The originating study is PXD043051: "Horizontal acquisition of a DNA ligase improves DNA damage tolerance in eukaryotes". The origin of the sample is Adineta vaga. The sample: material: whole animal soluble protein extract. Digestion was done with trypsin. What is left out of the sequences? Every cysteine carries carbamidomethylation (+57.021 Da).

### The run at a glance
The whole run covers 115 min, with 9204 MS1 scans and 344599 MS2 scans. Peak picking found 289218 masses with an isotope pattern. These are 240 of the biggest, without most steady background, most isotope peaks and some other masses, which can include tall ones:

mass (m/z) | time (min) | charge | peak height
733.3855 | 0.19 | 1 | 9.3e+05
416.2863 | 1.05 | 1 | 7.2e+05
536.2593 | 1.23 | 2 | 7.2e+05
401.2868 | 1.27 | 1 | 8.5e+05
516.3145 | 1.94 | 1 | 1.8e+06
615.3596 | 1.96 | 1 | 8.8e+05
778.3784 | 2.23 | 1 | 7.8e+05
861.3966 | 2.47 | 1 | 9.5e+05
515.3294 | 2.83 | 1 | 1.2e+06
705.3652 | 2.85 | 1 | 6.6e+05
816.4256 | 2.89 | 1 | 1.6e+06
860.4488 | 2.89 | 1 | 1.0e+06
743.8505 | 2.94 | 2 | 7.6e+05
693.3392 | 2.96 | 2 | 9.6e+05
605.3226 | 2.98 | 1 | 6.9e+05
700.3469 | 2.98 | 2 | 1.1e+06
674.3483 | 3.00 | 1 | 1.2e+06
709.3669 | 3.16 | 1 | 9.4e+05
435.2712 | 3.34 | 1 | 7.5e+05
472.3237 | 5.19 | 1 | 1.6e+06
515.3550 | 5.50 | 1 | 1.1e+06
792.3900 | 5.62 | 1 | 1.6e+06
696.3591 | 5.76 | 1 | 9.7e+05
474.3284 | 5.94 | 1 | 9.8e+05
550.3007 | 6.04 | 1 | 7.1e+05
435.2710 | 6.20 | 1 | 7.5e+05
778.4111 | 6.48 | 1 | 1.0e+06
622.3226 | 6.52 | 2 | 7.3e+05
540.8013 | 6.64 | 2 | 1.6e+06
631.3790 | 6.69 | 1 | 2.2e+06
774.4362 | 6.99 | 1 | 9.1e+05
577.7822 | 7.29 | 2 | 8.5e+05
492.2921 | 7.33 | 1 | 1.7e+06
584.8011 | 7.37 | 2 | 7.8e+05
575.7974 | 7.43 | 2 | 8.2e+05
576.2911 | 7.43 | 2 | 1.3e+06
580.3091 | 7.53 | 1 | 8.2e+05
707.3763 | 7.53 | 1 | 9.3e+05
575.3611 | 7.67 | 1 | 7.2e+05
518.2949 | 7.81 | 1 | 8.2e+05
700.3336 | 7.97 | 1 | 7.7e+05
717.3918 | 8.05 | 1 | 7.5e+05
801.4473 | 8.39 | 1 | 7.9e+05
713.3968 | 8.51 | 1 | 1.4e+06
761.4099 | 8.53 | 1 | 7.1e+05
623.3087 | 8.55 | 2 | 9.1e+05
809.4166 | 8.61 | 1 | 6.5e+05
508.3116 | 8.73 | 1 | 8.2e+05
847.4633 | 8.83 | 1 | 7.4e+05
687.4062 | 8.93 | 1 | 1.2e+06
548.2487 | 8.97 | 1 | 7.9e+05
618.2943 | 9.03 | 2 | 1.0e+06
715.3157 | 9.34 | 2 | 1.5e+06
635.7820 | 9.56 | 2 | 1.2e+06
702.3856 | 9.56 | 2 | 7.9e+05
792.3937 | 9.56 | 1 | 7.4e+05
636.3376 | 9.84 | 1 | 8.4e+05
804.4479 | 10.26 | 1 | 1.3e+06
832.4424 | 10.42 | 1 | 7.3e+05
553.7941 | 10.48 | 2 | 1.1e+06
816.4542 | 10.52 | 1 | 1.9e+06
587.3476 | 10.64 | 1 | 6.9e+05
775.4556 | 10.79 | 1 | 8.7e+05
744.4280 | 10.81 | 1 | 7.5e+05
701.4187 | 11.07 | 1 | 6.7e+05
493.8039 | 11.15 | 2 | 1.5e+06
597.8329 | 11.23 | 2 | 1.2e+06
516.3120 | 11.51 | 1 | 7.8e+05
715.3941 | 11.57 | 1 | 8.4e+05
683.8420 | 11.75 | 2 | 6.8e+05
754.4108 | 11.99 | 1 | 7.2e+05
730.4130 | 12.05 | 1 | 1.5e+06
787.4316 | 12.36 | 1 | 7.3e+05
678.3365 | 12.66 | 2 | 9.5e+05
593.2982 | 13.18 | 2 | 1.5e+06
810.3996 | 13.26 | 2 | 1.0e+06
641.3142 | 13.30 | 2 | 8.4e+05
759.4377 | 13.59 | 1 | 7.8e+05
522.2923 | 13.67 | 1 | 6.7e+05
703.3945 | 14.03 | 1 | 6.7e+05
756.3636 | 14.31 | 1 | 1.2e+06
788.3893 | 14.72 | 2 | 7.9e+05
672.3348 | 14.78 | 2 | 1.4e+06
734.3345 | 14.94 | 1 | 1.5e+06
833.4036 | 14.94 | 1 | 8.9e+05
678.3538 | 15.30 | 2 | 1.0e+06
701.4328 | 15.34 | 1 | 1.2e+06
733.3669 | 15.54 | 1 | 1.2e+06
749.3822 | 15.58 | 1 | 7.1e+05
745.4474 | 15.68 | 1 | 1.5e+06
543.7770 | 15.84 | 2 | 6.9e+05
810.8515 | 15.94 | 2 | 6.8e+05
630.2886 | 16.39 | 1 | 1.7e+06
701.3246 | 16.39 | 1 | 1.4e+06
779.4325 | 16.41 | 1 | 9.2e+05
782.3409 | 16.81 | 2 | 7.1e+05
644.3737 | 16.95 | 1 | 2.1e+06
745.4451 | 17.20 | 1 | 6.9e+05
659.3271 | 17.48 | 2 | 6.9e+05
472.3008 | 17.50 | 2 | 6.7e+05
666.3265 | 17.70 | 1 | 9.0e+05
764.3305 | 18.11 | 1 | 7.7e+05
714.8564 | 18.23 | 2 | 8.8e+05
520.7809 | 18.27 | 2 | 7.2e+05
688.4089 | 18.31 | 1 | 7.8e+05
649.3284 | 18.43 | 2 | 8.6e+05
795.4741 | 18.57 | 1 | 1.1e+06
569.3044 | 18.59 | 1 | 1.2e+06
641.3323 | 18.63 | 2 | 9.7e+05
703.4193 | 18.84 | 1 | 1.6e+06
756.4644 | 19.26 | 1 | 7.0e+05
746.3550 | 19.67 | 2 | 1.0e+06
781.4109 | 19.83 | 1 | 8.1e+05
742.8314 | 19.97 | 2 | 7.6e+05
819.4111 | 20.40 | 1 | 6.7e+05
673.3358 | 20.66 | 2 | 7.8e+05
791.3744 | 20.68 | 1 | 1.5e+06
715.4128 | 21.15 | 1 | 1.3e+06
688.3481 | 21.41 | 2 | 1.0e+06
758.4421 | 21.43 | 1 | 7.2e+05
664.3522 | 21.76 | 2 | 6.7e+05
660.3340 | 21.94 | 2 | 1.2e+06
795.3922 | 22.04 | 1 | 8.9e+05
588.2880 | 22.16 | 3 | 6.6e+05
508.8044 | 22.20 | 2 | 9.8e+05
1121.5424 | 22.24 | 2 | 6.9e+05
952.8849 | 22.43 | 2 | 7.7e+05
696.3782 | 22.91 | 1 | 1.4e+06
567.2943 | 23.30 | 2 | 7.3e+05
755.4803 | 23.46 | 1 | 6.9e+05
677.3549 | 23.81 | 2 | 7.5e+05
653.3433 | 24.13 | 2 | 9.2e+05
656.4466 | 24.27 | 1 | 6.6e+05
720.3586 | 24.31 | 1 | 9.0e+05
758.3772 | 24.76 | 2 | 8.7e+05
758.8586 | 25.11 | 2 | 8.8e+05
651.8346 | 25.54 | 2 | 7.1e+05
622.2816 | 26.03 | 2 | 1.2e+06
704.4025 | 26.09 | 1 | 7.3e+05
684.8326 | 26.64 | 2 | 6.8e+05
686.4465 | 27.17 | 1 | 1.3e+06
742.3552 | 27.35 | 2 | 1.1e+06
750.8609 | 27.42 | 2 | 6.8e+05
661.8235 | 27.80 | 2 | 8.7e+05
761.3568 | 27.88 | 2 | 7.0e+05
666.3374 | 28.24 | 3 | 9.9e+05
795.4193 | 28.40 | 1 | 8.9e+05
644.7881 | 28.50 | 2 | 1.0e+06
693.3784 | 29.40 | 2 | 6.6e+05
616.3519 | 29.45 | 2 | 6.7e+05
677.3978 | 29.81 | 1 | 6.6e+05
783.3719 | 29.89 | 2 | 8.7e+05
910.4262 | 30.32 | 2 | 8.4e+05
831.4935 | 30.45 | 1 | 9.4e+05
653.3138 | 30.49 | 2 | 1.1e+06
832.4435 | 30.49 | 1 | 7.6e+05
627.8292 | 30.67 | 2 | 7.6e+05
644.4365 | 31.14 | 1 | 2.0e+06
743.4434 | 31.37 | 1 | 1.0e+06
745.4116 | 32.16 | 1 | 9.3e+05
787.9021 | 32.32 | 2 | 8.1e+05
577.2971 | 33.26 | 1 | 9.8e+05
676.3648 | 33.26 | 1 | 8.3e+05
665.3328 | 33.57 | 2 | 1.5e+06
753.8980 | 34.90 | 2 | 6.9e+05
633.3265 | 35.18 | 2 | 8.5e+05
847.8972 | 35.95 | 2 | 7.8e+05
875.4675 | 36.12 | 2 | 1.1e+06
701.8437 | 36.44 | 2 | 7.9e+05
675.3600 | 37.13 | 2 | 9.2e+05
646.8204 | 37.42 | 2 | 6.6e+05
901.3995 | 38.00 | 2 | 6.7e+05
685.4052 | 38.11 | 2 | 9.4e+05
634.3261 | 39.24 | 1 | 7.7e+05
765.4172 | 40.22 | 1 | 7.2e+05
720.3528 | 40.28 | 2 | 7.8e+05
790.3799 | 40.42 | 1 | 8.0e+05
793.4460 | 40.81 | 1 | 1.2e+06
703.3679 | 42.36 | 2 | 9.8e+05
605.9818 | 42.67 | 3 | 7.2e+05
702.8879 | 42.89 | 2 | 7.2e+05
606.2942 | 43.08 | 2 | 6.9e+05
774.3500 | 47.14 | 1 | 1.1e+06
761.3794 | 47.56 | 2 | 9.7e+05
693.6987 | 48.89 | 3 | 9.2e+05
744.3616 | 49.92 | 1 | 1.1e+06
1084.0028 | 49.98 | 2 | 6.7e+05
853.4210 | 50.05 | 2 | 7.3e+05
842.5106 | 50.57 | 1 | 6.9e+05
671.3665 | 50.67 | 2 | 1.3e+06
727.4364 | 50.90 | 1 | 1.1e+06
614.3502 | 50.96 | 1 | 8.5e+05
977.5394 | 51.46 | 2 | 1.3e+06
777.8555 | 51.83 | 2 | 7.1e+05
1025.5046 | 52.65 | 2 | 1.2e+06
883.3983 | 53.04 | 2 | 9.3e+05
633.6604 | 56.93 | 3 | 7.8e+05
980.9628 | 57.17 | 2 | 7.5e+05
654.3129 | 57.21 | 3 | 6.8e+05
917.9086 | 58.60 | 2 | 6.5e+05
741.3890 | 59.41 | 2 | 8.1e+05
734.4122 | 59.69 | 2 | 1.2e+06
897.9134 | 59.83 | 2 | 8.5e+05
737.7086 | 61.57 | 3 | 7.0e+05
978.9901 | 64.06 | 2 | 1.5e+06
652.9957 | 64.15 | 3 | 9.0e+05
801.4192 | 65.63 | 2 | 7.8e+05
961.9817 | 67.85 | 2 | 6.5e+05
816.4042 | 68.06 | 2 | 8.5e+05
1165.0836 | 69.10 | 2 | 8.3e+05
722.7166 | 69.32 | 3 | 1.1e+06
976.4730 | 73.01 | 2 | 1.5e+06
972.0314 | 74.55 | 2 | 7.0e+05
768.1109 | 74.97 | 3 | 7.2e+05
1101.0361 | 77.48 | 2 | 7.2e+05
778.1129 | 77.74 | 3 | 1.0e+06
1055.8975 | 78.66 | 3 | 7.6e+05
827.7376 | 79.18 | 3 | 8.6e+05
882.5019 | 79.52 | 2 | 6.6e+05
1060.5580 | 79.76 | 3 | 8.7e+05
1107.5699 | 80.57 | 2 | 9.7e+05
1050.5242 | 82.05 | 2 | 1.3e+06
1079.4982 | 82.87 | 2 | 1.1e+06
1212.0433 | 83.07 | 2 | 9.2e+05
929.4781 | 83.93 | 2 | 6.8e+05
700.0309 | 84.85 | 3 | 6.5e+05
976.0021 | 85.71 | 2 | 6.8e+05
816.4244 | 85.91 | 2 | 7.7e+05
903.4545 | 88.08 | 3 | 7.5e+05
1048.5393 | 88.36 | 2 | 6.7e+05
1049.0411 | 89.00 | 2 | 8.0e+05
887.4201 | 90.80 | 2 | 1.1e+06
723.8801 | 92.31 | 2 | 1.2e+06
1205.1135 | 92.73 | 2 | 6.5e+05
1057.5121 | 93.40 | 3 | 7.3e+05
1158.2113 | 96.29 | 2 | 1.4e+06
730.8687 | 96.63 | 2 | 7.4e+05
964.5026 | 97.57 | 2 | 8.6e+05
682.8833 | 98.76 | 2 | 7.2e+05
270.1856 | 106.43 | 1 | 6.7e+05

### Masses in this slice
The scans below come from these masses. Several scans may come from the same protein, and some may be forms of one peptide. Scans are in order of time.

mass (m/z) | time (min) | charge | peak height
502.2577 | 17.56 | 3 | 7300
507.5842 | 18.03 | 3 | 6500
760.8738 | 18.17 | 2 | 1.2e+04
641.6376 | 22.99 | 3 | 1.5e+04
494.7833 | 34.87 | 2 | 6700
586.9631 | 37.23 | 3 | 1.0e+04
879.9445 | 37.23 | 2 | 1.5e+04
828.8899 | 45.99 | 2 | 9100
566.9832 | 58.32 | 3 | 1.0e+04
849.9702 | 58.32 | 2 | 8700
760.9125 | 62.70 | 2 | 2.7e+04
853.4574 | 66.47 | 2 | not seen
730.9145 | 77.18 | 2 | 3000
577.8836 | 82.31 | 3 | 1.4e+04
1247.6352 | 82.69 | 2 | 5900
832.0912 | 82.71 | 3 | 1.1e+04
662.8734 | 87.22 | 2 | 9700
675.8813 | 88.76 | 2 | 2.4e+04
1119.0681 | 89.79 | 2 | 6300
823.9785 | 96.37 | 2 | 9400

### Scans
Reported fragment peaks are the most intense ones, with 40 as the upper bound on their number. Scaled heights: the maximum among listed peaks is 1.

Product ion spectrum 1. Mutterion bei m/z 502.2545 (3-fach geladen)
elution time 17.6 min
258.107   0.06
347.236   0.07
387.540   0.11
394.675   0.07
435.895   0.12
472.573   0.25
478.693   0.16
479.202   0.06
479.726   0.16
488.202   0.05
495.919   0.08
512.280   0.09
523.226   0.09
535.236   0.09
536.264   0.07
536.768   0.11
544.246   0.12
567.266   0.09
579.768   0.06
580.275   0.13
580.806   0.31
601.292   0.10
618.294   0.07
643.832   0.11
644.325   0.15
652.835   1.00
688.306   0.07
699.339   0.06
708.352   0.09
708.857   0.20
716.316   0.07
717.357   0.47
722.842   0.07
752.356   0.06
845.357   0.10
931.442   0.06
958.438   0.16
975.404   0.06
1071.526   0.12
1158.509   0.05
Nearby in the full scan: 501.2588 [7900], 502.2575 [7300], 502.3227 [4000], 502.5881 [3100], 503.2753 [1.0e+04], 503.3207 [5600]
Identified fragments:
- 512.280: y8(2+)
- 580.806: y9(2+)
- 652.835: y11(2+)
- 717.357: y12(2+)
- 258.107: b3
- 523.226: b9(2+)
- 1158.509: b10
- 579.768: b10(2+)
- 643.832: y11-18(2+)
- 644.325: y11-17(2+)
- 708.352: y12-18(2+)
Peptide: AEGSHYRDELLSK (confidence 0.99)

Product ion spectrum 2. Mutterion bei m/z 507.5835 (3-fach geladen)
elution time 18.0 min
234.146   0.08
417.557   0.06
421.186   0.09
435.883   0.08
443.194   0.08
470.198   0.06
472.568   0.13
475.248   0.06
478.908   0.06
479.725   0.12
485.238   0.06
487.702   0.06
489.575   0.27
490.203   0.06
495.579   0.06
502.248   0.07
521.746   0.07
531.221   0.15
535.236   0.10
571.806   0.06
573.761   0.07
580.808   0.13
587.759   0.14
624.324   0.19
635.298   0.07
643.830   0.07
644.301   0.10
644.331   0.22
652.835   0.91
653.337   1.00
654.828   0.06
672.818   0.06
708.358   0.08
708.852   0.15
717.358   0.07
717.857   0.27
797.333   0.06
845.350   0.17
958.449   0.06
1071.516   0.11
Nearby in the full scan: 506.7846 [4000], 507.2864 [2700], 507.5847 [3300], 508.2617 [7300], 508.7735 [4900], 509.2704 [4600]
Identified fragments:
- 234.146: y2
- 580.808: y9(2+)
- 624.324: y10(2+)
- 652.835: y11(2+)
- 717.358: y12(2+)
- 531.221: b9(2+)
- 587.759: b10(2+)
- 644.301: b11(2+)
- 571.806: y9-18(2+)
- 643.830: y11-18(2+)
- 708.358: y12-18(2+)
- 708.852: y12-17(2+)
- 635.298: b11-18(2+)
- 653.337: y11(2+) 13C
Peptide: SEGSHYRDELLSK (confidence 0.99)

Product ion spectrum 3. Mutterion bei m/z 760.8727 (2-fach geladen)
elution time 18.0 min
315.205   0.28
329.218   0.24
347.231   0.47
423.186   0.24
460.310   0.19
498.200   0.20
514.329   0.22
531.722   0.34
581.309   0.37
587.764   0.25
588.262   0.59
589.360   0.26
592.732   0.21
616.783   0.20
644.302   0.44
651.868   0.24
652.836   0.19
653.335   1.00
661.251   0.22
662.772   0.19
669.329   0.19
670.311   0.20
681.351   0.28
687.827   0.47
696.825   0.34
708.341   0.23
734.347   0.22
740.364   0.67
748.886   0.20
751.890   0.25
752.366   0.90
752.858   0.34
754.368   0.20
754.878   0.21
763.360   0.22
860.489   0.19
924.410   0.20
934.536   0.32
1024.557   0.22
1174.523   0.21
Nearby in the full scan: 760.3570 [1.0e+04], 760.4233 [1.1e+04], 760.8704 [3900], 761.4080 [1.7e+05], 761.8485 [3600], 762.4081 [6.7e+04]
Same neutral mass as scan 2, in a different charge state and at about the same time. Recurring here: scan 2's b10(2+), b11(2+) and y11(2+).
Identified fragments:
- 347.231: y3
- 460.310: y4
- 589.360: y5
- 860.489: y7
- 652.836: y11(2+)
- 498.200: b5
- 661.251: b6
- 1174.523: b10
- 587.764: b10(2+)
- 644.302: b11(2+)
- 687.827: b12(2+)
- 329.218: y3-18
- 708.341: y12-18(2+)
- 752.366: precursor-17(2+)
Peptide: SEGSHYRDELLSK (confidence 0.99)

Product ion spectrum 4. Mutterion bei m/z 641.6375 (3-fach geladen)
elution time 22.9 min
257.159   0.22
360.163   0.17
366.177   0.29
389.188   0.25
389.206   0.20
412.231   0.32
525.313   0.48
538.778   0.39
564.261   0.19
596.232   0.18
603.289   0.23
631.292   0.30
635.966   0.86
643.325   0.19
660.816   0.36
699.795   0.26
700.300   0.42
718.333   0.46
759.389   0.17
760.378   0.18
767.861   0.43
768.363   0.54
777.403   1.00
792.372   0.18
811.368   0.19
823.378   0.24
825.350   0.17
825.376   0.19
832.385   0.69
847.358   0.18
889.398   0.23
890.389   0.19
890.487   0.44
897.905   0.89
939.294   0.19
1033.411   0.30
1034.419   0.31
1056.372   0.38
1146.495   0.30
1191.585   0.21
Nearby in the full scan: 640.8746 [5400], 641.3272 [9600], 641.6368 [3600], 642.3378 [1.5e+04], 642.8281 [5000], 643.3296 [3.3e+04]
Identified fragments:
- 412.231: y3
- 525.313: y4
- 777.403: y6
- 389.206: y6(2+)
- 890.487: y7
- 538.778: y9(2+)
- 1191.585: y10
- 660.816: y11(2+)
- 718.333: y12(2+)
- 767.861: y13(2+)
- 832.385: y14(2+)
- 897.905: y15(2+)
- 389.188: b3
- 603.289: b5
- 847.358: b7
- 1033.411: b9
- 1146.495: b10
- 699.795: b12(2+)
- 257.159: y2-18
- 759.389: y6-18
- 760.378: y6-17
- 823.378: y14-18(2+)
- 889.398: y15-17(2+)
- 635.966: precursor-17(3+)
- 366.177: internal IHD
- 700.300: b12(2+) 13C
- 768.363: y13(2+) 13C
- 1034.419: b9 13C
Peptide: KMEVDEDGEIHDLHQK (confidence 0.99)

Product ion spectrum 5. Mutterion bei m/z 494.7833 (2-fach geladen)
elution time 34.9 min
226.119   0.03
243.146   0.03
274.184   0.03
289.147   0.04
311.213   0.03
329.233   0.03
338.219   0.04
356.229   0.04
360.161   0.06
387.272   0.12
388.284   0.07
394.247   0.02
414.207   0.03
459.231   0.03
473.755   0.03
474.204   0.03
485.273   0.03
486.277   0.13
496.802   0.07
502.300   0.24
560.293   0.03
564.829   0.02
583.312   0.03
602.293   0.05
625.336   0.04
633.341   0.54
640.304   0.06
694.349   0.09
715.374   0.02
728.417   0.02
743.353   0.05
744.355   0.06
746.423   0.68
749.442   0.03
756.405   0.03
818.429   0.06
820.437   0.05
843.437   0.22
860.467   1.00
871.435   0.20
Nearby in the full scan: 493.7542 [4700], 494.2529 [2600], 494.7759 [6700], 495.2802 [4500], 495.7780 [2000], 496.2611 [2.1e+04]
Identified fragments:
- 274.184: y2
- 387.272: y3
- 502.300: y4
- 633.341: y5
- 746.423: y6
- 860.467: y7
- 243.146: b2
- 356.229: b3
- 602.293: b5
- 715.374: b6
- 485.273: y4-17
- 728.417: y6-18
- 843.437: y7-17
- 226.119: b2-17
- 338.219: b3-18
- 486.277: precursor-17(2+)
- 360.161: internal LMD
- 459.231: internal MDIV
- 474.204: internal NLMD
Peptide: KNLMDIVR (confidence 0.99)

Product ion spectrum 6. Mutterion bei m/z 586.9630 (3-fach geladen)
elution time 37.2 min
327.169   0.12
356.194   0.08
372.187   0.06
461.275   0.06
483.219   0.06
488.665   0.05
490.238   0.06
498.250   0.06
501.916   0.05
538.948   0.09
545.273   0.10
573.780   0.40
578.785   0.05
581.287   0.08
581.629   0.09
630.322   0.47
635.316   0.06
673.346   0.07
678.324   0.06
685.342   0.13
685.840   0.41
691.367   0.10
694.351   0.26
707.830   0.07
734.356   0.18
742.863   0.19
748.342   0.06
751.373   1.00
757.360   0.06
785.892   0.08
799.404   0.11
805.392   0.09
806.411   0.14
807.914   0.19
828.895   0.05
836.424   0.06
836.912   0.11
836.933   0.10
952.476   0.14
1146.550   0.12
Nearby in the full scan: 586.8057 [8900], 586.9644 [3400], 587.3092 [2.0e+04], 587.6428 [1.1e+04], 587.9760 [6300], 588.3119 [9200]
Identified fragments:
- 461.275: y4
- 691.367: y6
- 952.476: y8
- 545.273: y9(2+)
- 1146.550: y10
- 573.780: y10(2+)
- 630.322: y11(2+)
- 694.351: y12(2+)
- 751.373: y13(2+)
- 807.914: y14(2+)
- 538.948: y14(3+)
- 836.424: y15(2+)
- 372.187: b4
- 673.346: y6-18
- 685.342: y12-18(2+)
- 685.840: y12-17(2+)
- 742.863: y13-17(2+)
- 799.404: y14-17(2+)
- 483.219: b5-17
- 581.287: precursor-17(3+)
- 356.194: internal LNQ
- 836.933: y15(2+) 13C
Peptide: SGLNQIGHFNTENVTK (confidence 0.99)

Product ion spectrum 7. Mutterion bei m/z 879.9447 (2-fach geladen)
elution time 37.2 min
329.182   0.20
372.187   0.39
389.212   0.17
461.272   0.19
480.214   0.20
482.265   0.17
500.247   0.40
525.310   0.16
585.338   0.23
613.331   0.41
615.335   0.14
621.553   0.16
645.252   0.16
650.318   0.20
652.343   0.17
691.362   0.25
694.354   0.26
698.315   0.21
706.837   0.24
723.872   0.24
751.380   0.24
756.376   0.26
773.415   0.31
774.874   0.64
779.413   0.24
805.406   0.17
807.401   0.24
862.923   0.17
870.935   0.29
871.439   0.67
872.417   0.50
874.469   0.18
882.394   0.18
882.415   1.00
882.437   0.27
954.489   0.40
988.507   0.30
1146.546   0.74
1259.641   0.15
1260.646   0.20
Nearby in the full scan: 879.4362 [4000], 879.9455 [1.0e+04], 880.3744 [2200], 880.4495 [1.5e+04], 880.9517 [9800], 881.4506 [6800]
The same neutral mass as scan 6, in a different charge state and at about the same time. Shared peaks include scan 6's b4, y4, y6, y10, y12(2+) and y13(2+).
Identified fragments:
- 461.272: y4
- 691.362: y6
- 805.406: y7
- 1146.546: y10
- 1259.641: y11
- 694.354: y12(2+)
- 751.380: y13(2+)
- 372.187: b4
- 500.247: b5
- 613.331: b6
- 807.401: b8
- 954.489: b9
- 706.837: b13(2+)
- 756.376: b14(2+)
- 652.343: b7-18
- 698.315: b13-17(2+)
- 585.338: a6
- 779.413: a8
- 870.935: precursor-18(2+)
- 871.439: precursor-17(2+)
- 1260.646: y11 13C
Peptide: SGLNQIGHFNTENVTK (confidence 0.99)

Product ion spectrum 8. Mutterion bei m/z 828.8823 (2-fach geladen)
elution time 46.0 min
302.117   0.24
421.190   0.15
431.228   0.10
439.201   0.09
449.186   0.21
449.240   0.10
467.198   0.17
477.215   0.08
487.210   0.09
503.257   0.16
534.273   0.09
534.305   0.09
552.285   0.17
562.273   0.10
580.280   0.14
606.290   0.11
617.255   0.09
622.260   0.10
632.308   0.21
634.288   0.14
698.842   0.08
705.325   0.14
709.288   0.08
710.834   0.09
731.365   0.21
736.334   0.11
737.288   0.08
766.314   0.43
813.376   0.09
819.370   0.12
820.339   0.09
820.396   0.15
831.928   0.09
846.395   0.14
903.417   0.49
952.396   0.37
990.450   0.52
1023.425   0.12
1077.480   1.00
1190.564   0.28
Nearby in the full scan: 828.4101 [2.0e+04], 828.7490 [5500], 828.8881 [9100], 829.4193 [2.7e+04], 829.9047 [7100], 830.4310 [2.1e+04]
Identified fragments:
- 503.257: y4
- 731.365: y6
- 846.395: y7
- 903.417: y8
- 990.450: y9
- 1077.480: y10
- 1190.564: y11
- 467.198: b4
- 580.280: b5
- 487.210: y9-17(2+)
- 710.834: y13-18(2+)
- 302.117: b3-18
- 449.186: b4-18
- 562.273: b5-18
- 736.334: b7-18
- 439.201: a4
- 552.285: a5
- 449.240: internal STFL
Peptide: MSTFLSSGDVEAQER (confidence 0.99)

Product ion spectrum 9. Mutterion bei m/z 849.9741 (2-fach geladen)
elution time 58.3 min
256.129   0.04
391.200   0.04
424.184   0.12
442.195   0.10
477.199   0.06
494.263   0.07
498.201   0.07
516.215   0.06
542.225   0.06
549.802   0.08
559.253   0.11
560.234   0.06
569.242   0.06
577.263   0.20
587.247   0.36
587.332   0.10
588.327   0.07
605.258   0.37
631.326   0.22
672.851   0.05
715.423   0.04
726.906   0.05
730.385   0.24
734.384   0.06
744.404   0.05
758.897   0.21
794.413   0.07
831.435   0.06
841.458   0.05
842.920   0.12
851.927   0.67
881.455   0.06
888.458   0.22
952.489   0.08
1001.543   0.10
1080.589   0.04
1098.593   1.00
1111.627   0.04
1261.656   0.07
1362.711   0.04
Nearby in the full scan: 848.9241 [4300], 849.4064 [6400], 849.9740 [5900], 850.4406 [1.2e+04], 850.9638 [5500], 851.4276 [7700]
Identified fragments:
- 587.332: y5
- 715.423: y6
- 1111.627: y10
- 726.906: y13(2+)
- 841.458: precursor-17(2+)
Peptide: VFLNNPDALKPAFPR (confidence 0.90)

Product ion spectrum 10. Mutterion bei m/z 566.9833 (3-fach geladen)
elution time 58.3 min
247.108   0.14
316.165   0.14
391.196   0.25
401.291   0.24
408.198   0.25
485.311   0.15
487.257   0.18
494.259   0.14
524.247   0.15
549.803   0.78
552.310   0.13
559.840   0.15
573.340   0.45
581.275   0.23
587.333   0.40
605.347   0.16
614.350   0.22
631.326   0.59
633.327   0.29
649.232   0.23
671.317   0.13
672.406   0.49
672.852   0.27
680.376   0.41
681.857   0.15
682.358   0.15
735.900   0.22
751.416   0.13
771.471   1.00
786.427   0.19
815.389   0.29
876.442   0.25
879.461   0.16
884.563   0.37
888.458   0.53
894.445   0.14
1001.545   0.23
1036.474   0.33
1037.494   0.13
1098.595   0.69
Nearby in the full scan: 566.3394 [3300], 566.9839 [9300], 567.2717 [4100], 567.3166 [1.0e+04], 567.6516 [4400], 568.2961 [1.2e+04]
Identified fragments:
- 587.333: y5
- 605.347: b11(2+)
Peptide: VFLNNPDALKPAFPR (confidence 0.60)

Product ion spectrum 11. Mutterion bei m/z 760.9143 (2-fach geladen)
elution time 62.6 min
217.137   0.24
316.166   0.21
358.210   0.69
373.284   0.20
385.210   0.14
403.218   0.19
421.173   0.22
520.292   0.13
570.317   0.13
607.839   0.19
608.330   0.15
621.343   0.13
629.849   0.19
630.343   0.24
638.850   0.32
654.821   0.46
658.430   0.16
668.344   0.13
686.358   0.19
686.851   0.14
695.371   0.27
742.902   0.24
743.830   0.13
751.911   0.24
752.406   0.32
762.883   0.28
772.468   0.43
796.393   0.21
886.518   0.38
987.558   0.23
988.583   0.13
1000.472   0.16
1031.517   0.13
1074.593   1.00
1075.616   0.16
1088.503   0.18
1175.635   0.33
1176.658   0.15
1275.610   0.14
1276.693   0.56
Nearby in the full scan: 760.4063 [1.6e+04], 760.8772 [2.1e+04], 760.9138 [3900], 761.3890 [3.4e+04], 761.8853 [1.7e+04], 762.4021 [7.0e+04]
Identified fragments:
- 373.284: y3
- 658.430: y5
- 772.468: y6
- 886.518: y7
- 987.558: y8
- 1074.593: y9
- 1175.635: y10
- 1276.693: y11
- 638.850: y11(2+)
- 629.849: y11-18(2+)
- 630.343: y11-17(2+)
- 695.371: y12-18(2+)
- 217.137: a2
- 751.911: precursor-18(2+)
- 752.406: precursor-17(2+)
- 421.173: internal MTTS
Peptide: LMTTSTNNWVLIK (confidence 0.99)

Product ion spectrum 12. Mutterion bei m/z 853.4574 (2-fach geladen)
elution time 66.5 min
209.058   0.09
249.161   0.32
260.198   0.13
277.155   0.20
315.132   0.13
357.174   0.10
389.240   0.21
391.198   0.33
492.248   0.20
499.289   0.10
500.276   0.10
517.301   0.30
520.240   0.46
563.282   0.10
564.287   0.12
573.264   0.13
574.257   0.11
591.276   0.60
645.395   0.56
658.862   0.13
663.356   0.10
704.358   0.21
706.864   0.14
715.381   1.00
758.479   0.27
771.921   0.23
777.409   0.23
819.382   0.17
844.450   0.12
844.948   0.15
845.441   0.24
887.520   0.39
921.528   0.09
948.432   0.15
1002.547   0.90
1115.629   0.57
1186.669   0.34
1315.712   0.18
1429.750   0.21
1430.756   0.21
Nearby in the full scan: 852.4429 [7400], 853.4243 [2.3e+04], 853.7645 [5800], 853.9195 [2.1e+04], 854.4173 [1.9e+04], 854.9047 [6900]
Identified fragments:
- 260.198: y2
- 389.240: y3
- 517.301: y4
- 645.395: y5
- 758.479: y6
- 887.520: y7
- 1002.547: y8
- 1115.629: y9
- 1186.669: y10
- 1315.712: y11
- 1429.750: y12
- 715.381: y12(2+)
- 771.921: y13(2+)
- 277.155: b2
- 391.198: b3
- 520.240: b4
- 591.276: b5
- 704.358: b6
- 819.382: b7
- 948.432: b8
- 499.289: y4-18
- 500.276: y4-17
- 706.864: y12-17(2+)
- 573.264: b5-18
- 574.257: b5-17
- 249.161: a2
- 492.248: a4
- 563.282: a5
- 844.450: precursor-18(2+)
- 844.948: precursor-17(2+)
- 315.132: internal NEA
- 357.174: internal INE
- 1430.756: y12 13C
Peptide: YINEAIDEIKQELK (confidence 0.99)

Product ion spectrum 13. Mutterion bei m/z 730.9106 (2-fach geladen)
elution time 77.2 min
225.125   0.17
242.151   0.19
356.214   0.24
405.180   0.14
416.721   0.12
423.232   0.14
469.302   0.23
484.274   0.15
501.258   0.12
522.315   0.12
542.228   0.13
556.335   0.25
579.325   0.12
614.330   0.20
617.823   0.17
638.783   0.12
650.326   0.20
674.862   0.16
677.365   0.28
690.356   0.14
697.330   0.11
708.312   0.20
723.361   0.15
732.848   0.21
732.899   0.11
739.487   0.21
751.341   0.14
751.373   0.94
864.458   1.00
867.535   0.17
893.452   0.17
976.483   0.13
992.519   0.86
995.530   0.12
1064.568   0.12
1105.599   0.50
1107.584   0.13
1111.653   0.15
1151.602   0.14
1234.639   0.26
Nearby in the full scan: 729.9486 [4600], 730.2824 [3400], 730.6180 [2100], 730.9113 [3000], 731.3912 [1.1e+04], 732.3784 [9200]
Identified fragments:
- 423.232: y3
- 751.373: y6
- 864.458: y7
- 992.519: y8
- 1105.599: y9
- 1234.639: y10
- 617.823: y10(2+)
- 356.214: b3
- 469.302: b4
- 242.151: internal LQ
- 484.274: internal LELQ
Peptide: LLELQLNDVTFR (confidence 0.99)

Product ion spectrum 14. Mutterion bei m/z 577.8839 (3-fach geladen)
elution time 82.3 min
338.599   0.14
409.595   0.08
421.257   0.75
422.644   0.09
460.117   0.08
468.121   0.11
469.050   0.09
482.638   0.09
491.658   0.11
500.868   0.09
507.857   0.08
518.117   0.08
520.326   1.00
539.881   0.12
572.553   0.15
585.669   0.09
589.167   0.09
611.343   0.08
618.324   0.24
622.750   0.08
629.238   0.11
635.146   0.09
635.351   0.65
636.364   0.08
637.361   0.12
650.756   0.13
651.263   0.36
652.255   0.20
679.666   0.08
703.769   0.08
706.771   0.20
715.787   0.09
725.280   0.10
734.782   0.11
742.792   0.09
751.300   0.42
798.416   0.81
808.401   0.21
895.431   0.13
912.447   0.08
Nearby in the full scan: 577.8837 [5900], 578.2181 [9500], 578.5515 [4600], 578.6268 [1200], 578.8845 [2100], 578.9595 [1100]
Identified fragments: nothing assigned
Peptide: unassigned

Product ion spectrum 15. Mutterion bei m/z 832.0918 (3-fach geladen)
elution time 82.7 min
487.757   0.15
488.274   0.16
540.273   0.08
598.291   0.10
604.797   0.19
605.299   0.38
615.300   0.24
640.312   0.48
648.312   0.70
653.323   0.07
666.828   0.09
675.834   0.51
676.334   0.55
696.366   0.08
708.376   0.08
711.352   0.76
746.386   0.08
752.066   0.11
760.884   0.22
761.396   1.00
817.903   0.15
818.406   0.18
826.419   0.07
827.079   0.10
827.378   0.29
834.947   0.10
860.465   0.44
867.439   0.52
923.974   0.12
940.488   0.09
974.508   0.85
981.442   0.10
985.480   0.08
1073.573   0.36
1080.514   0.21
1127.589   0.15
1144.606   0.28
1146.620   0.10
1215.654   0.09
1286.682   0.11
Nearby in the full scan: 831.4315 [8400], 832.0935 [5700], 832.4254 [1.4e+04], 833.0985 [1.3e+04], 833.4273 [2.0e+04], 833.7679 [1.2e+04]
Identified fragments:
- 488.274: y4
- 648.312: y5
- 761.396: y6
- 860.465: y7
- 974.508: y8
- 487.757: y8(2+)
- 1073.573: y9
- 1144.606: y10
- 1215.654: y11
- 1286.682: y12
- 940.488: y18(2+)
- 615.300: b5
- 827.378: b7
- 981.442: b9
- 1080.514: b10
- 604.797: b11(2+)
- 640.312: b12(2+)
- 675.834: b13(2+)
- 711.352: b14(2+)
- 760.884: b15(2+)
- 817.903: b16(2+)
- 867.439: b17(2+)
- 923.974: b18(2+)
- 1127.589: y10-17
- 666.828: b13-18(2+)
- 826.419: precursor-17(3+)
- 676.334: b13(2+) 13C
- 818.406: b16(2+) 13C
Peptide: EKLEDPDPGVQAAAVNVICELAR (confidence 0.99)

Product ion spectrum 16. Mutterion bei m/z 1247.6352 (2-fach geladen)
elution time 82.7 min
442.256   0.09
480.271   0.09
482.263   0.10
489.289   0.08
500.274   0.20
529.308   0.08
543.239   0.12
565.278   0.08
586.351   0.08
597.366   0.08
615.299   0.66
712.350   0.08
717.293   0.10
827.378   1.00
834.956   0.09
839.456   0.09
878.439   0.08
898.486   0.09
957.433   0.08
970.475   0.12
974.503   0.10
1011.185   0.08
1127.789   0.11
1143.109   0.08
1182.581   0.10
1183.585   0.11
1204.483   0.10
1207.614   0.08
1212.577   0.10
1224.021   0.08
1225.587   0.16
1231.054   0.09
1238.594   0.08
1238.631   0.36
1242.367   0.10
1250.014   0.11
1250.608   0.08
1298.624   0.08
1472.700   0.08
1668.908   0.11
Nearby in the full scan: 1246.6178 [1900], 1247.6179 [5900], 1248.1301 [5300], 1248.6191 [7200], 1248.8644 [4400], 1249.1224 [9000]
Same neutral mass as scan 15, in a different charge state and at about the same time. Shared peaks include that scan's b5, b7 and y8.
Identified fragments:
- 974.503: y8
- 500.274: b4
- 615.299: b5
- 712.350: b6
- 827.378: b7
- 482.263: b4-18
- 1238.631: precursor-18(2+)
Peptide: EKLEDPDPGVQAAAVNVICELAR (confidence 0.60)

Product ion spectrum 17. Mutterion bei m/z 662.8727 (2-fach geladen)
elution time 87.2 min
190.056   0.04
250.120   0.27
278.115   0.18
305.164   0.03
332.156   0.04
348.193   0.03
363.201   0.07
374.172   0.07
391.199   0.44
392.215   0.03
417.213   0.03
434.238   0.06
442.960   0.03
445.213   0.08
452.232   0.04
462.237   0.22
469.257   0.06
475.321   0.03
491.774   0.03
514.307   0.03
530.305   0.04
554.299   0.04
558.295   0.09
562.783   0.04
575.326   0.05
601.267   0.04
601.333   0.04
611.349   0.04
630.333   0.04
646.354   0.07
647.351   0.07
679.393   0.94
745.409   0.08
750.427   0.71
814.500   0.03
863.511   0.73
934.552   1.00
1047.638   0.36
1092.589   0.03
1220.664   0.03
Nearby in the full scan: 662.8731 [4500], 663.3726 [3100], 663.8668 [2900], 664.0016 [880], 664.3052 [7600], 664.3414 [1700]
Identified fragments:
- 469.257: y3
- 679.393: y5
- 750.427: y6
- 863.511: y7
- 934.552: y8
- 1047.638: y9
- 278.115: b2
- 391.199: b3
- 462.237: b4
- 575.326: b5
- 646.354: b6
- 305.164: y2-17
- 452.232: y3-17
- 374.172: b3-17
- 445.213: b4-17
- 558.295: b5-17
- 250.120: a2
- 363.201: a3
- 434.238: a4
- 348.193: internal YLA
Peptide: NYLALAPIFFR (confidence 0.99)

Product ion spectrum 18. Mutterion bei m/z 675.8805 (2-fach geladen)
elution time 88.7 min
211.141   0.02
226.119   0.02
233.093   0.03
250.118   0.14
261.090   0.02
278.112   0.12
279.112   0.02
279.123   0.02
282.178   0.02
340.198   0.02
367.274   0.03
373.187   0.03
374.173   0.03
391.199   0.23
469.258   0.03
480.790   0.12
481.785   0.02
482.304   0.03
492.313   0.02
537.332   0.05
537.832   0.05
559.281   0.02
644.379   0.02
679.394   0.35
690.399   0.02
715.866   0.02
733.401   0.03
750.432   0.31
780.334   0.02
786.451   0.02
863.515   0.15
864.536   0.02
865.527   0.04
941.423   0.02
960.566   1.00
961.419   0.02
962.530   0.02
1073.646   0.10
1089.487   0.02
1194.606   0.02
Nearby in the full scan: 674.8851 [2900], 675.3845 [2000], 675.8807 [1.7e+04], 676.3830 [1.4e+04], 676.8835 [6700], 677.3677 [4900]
Identified fragments:
- 469.258: y3
- 679.394: y5
- 340.198: y5(2+)
- 750.432: y6
- 863.515: y7
- 960.566: y8
- 480.790: y8(2+)
- 1073.646: y9
- 537.332: y9(2+)
- 278.112: b2
- 391.199: b3
- 733.401: y6-17
- 261.090: b2-17
- 373.187: b3-18
- 374.173: b3-17
- 250.118: a2
- 537.832: y9(2+) 13C
Peptide: NYLPLAPIFFR (confidence 0.99)

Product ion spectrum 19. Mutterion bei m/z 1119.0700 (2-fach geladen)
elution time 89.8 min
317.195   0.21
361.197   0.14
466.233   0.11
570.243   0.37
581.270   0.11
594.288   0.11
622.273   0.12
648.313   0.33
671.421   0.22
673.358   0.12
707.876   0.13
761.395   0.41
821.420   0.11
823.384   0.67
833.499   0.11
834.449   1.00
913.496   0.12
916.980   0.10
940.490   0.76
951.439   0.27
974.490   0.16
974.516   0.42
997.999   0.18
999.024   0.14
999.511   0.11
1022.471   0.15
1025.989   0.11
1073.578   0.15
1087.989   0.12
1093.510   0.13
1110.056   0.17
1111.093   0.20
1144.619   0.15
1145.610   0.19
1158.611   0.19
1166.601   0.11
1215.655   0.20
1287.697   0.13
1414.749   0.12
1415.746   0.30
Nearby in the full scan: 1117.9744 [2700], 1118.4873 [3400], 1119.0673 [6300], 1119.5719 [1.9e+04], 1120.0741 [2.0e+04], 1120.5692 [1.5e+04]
Against scan 15, this peptide measures about 257.13 Da lighter. Recurring here: that scan's y5, y6, y8, y9, y10, y11 and y18(2+). Shifted by that mass: that scan's b7 to 570.243 (b5 here), b10 to 823.384 (b8 here).
Identified fragments:
- 648.313: y5
- 761.395: y6
- 974.516: y8
- 1073.578: y9
- 1144.619: y10
- 1215.655: y11
- 1414.749: y13
- 707.876: y13(2+)
- 834.449: y16(2+)
- 940.490: y18(2+)
- 997.999: y19(2+)
- 570.243: b5
- 823.384: b8
- 951.439: b9
- 1022.471: b10
- 1093.510: b11
- 1110.056: precursor-18(2+)
- 466.233: internal PDPGV
- 594.288: internal PDPGVQ
Peptide: LEDPDPGVQAAAVNVICELAR (confidence 0.99)

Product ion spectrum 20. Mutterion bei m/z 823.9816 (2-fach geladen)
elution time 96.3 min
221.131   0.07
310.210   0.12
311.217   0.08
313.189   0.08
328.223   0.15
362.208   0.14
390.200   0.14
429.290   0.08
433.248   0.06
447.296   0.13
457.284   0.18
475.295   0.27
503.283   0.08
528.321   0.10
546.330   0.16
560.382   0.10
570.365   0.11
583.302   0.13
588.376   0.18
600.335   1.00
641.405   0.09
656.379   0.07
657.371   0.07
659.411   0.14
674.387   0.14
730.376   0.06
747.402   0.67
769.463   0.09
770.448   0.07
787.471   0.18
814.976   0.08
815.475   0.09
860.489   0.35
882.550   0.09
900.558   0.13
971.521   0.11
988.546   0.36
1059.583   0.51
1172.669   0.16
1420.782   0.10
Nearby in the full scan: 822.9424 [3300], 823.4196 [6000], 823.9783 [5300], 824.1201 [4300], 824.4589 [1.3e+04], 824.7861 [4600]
Identified fragments:
- 390.200: y3
- 503.283: y4
- 600.335: y5
- 747.402: y6
- 860.489: y7
- 988.546: y8
- 1059.583: y9
- 1172.669: y10
- 1420.782: y12
- 328.223: b3
- 475.295: b4
- 588.376: b5
- 659.411: b6
- 787.471: b7
- 900.558: b8
- 730.376: y6-17
- 971.521: y8-17
- 310.210: b3-18
- 457.284: b4-18
- 570.365: b5-18
- 641.405: b6-18
- 769.463: b7-18
- 770.448: b7-17
- 882.550: b8-18
- 447.296: a4
- 560.382: a5
- 814.976: precursor-18(2+)
- 313.189: internal LAQ
- 362.208: internal LTF
- 433.248: internal TFLA
- 815.475: precursor-18(2+) 13C
Peptide: ILTFLAQLFPLNEK (confidence 0.99)

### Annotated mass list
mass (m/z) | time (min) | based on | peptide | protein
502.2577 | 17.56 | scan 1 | AEGSHYRDELLSK | AP-3 complex subunit delta (A0A818J9A5)
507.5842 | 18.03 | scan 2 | SEGSHYRDELLSK | a variant or close relative of AP-3 complex subunit delta (A0A818J9A5)
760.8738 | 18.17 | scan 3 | SEGSHYRDELLSK | a variant or close relative of AP-3 complex subunit delta (A0A818J9A5)
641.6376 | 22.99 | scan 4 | KMEVDEDGEIHDLHQK | AP-3 complex subunit delta (A0A818J9A5)
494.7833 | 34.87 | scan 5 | KNLMDIVR | a variant or close relative of AP-3 complex subunit delta (A0A818J9A5)
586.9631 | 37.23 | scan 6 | SGLNQIGHFNTENVTK | a variant or close relative of AP-3 complex subunit delta (A0A818J9A5)
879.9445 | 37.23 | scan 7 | SGLNQIGHFNTENVTK | a variant or close relative of AP-3 complex subunit delta (A0A818J9A5)
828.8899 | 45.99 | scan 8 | MSTFLSSGDVEAQER | a variant or close relative of AP-3 complex subunit delta (A0A818J9A5)
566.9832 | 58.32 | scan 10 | VFLNNPDALKPAFPR (uncertain) | AP-3 complex subunit delta (A0A818J9A5), if the peptide is right
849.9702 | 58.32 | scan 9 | VFLNNPDALKPAFPR | AP-3 complex subunit delta (A0A818J9A5)
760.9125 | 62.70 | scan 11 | LMTTSTNNWVLIK | AP-3 complex subunit delta (A0A818J9A5)
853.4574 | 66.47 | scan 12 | YINEAIDEIKQELK | AP-3 complex subunit delta (A0A818J9A5)
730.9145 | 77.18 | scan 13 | LLELQLNDVTFR | AP-3 complex subunit delta (A0A818J9A5)
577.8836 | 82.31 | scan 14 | unknown | -
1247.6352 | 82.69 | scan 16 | EKLEDPDPGVQAAAVNVICELAR (uncertain) | AP-3 complex subunit delta (A0A818J9A5), if the peptide is right
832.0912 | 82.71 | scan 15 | EKLEDPDPGVQAAAVNVICELAR | AP-3 complex subunit delta (A0A818J9A5)
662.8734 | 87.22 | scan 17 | NYLALAPIFFR | AP-3 complex subunit delta (A0A818J9A5)
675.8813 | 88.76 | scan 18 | NYLPLAPIFFR | a variant or close relative of AP-3 complex subunit delta (A0A818J9A5)
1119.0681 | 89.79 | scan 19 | LEDPDPGVQAAAVNVICELAR | AP-3 complex subunit delta (A0A818J9A5)
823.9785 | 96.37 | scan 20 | ILTFLAQLFPLNEK | AP-3 complex subunit delta (A0A818J9A5)

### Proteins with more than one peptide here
- Scans 1, 2, 3, 4, 5, 6, 7, 8, 9, 11, 12, 13, 15, 17, 18, 19 and 20: 15 peptides of AP-3 complex subunit delta (KXQ929_LOCUS1992, A0A818J9A5, Adineta steineri) or of its close relatives. Scans 10 and 16 may belong here too.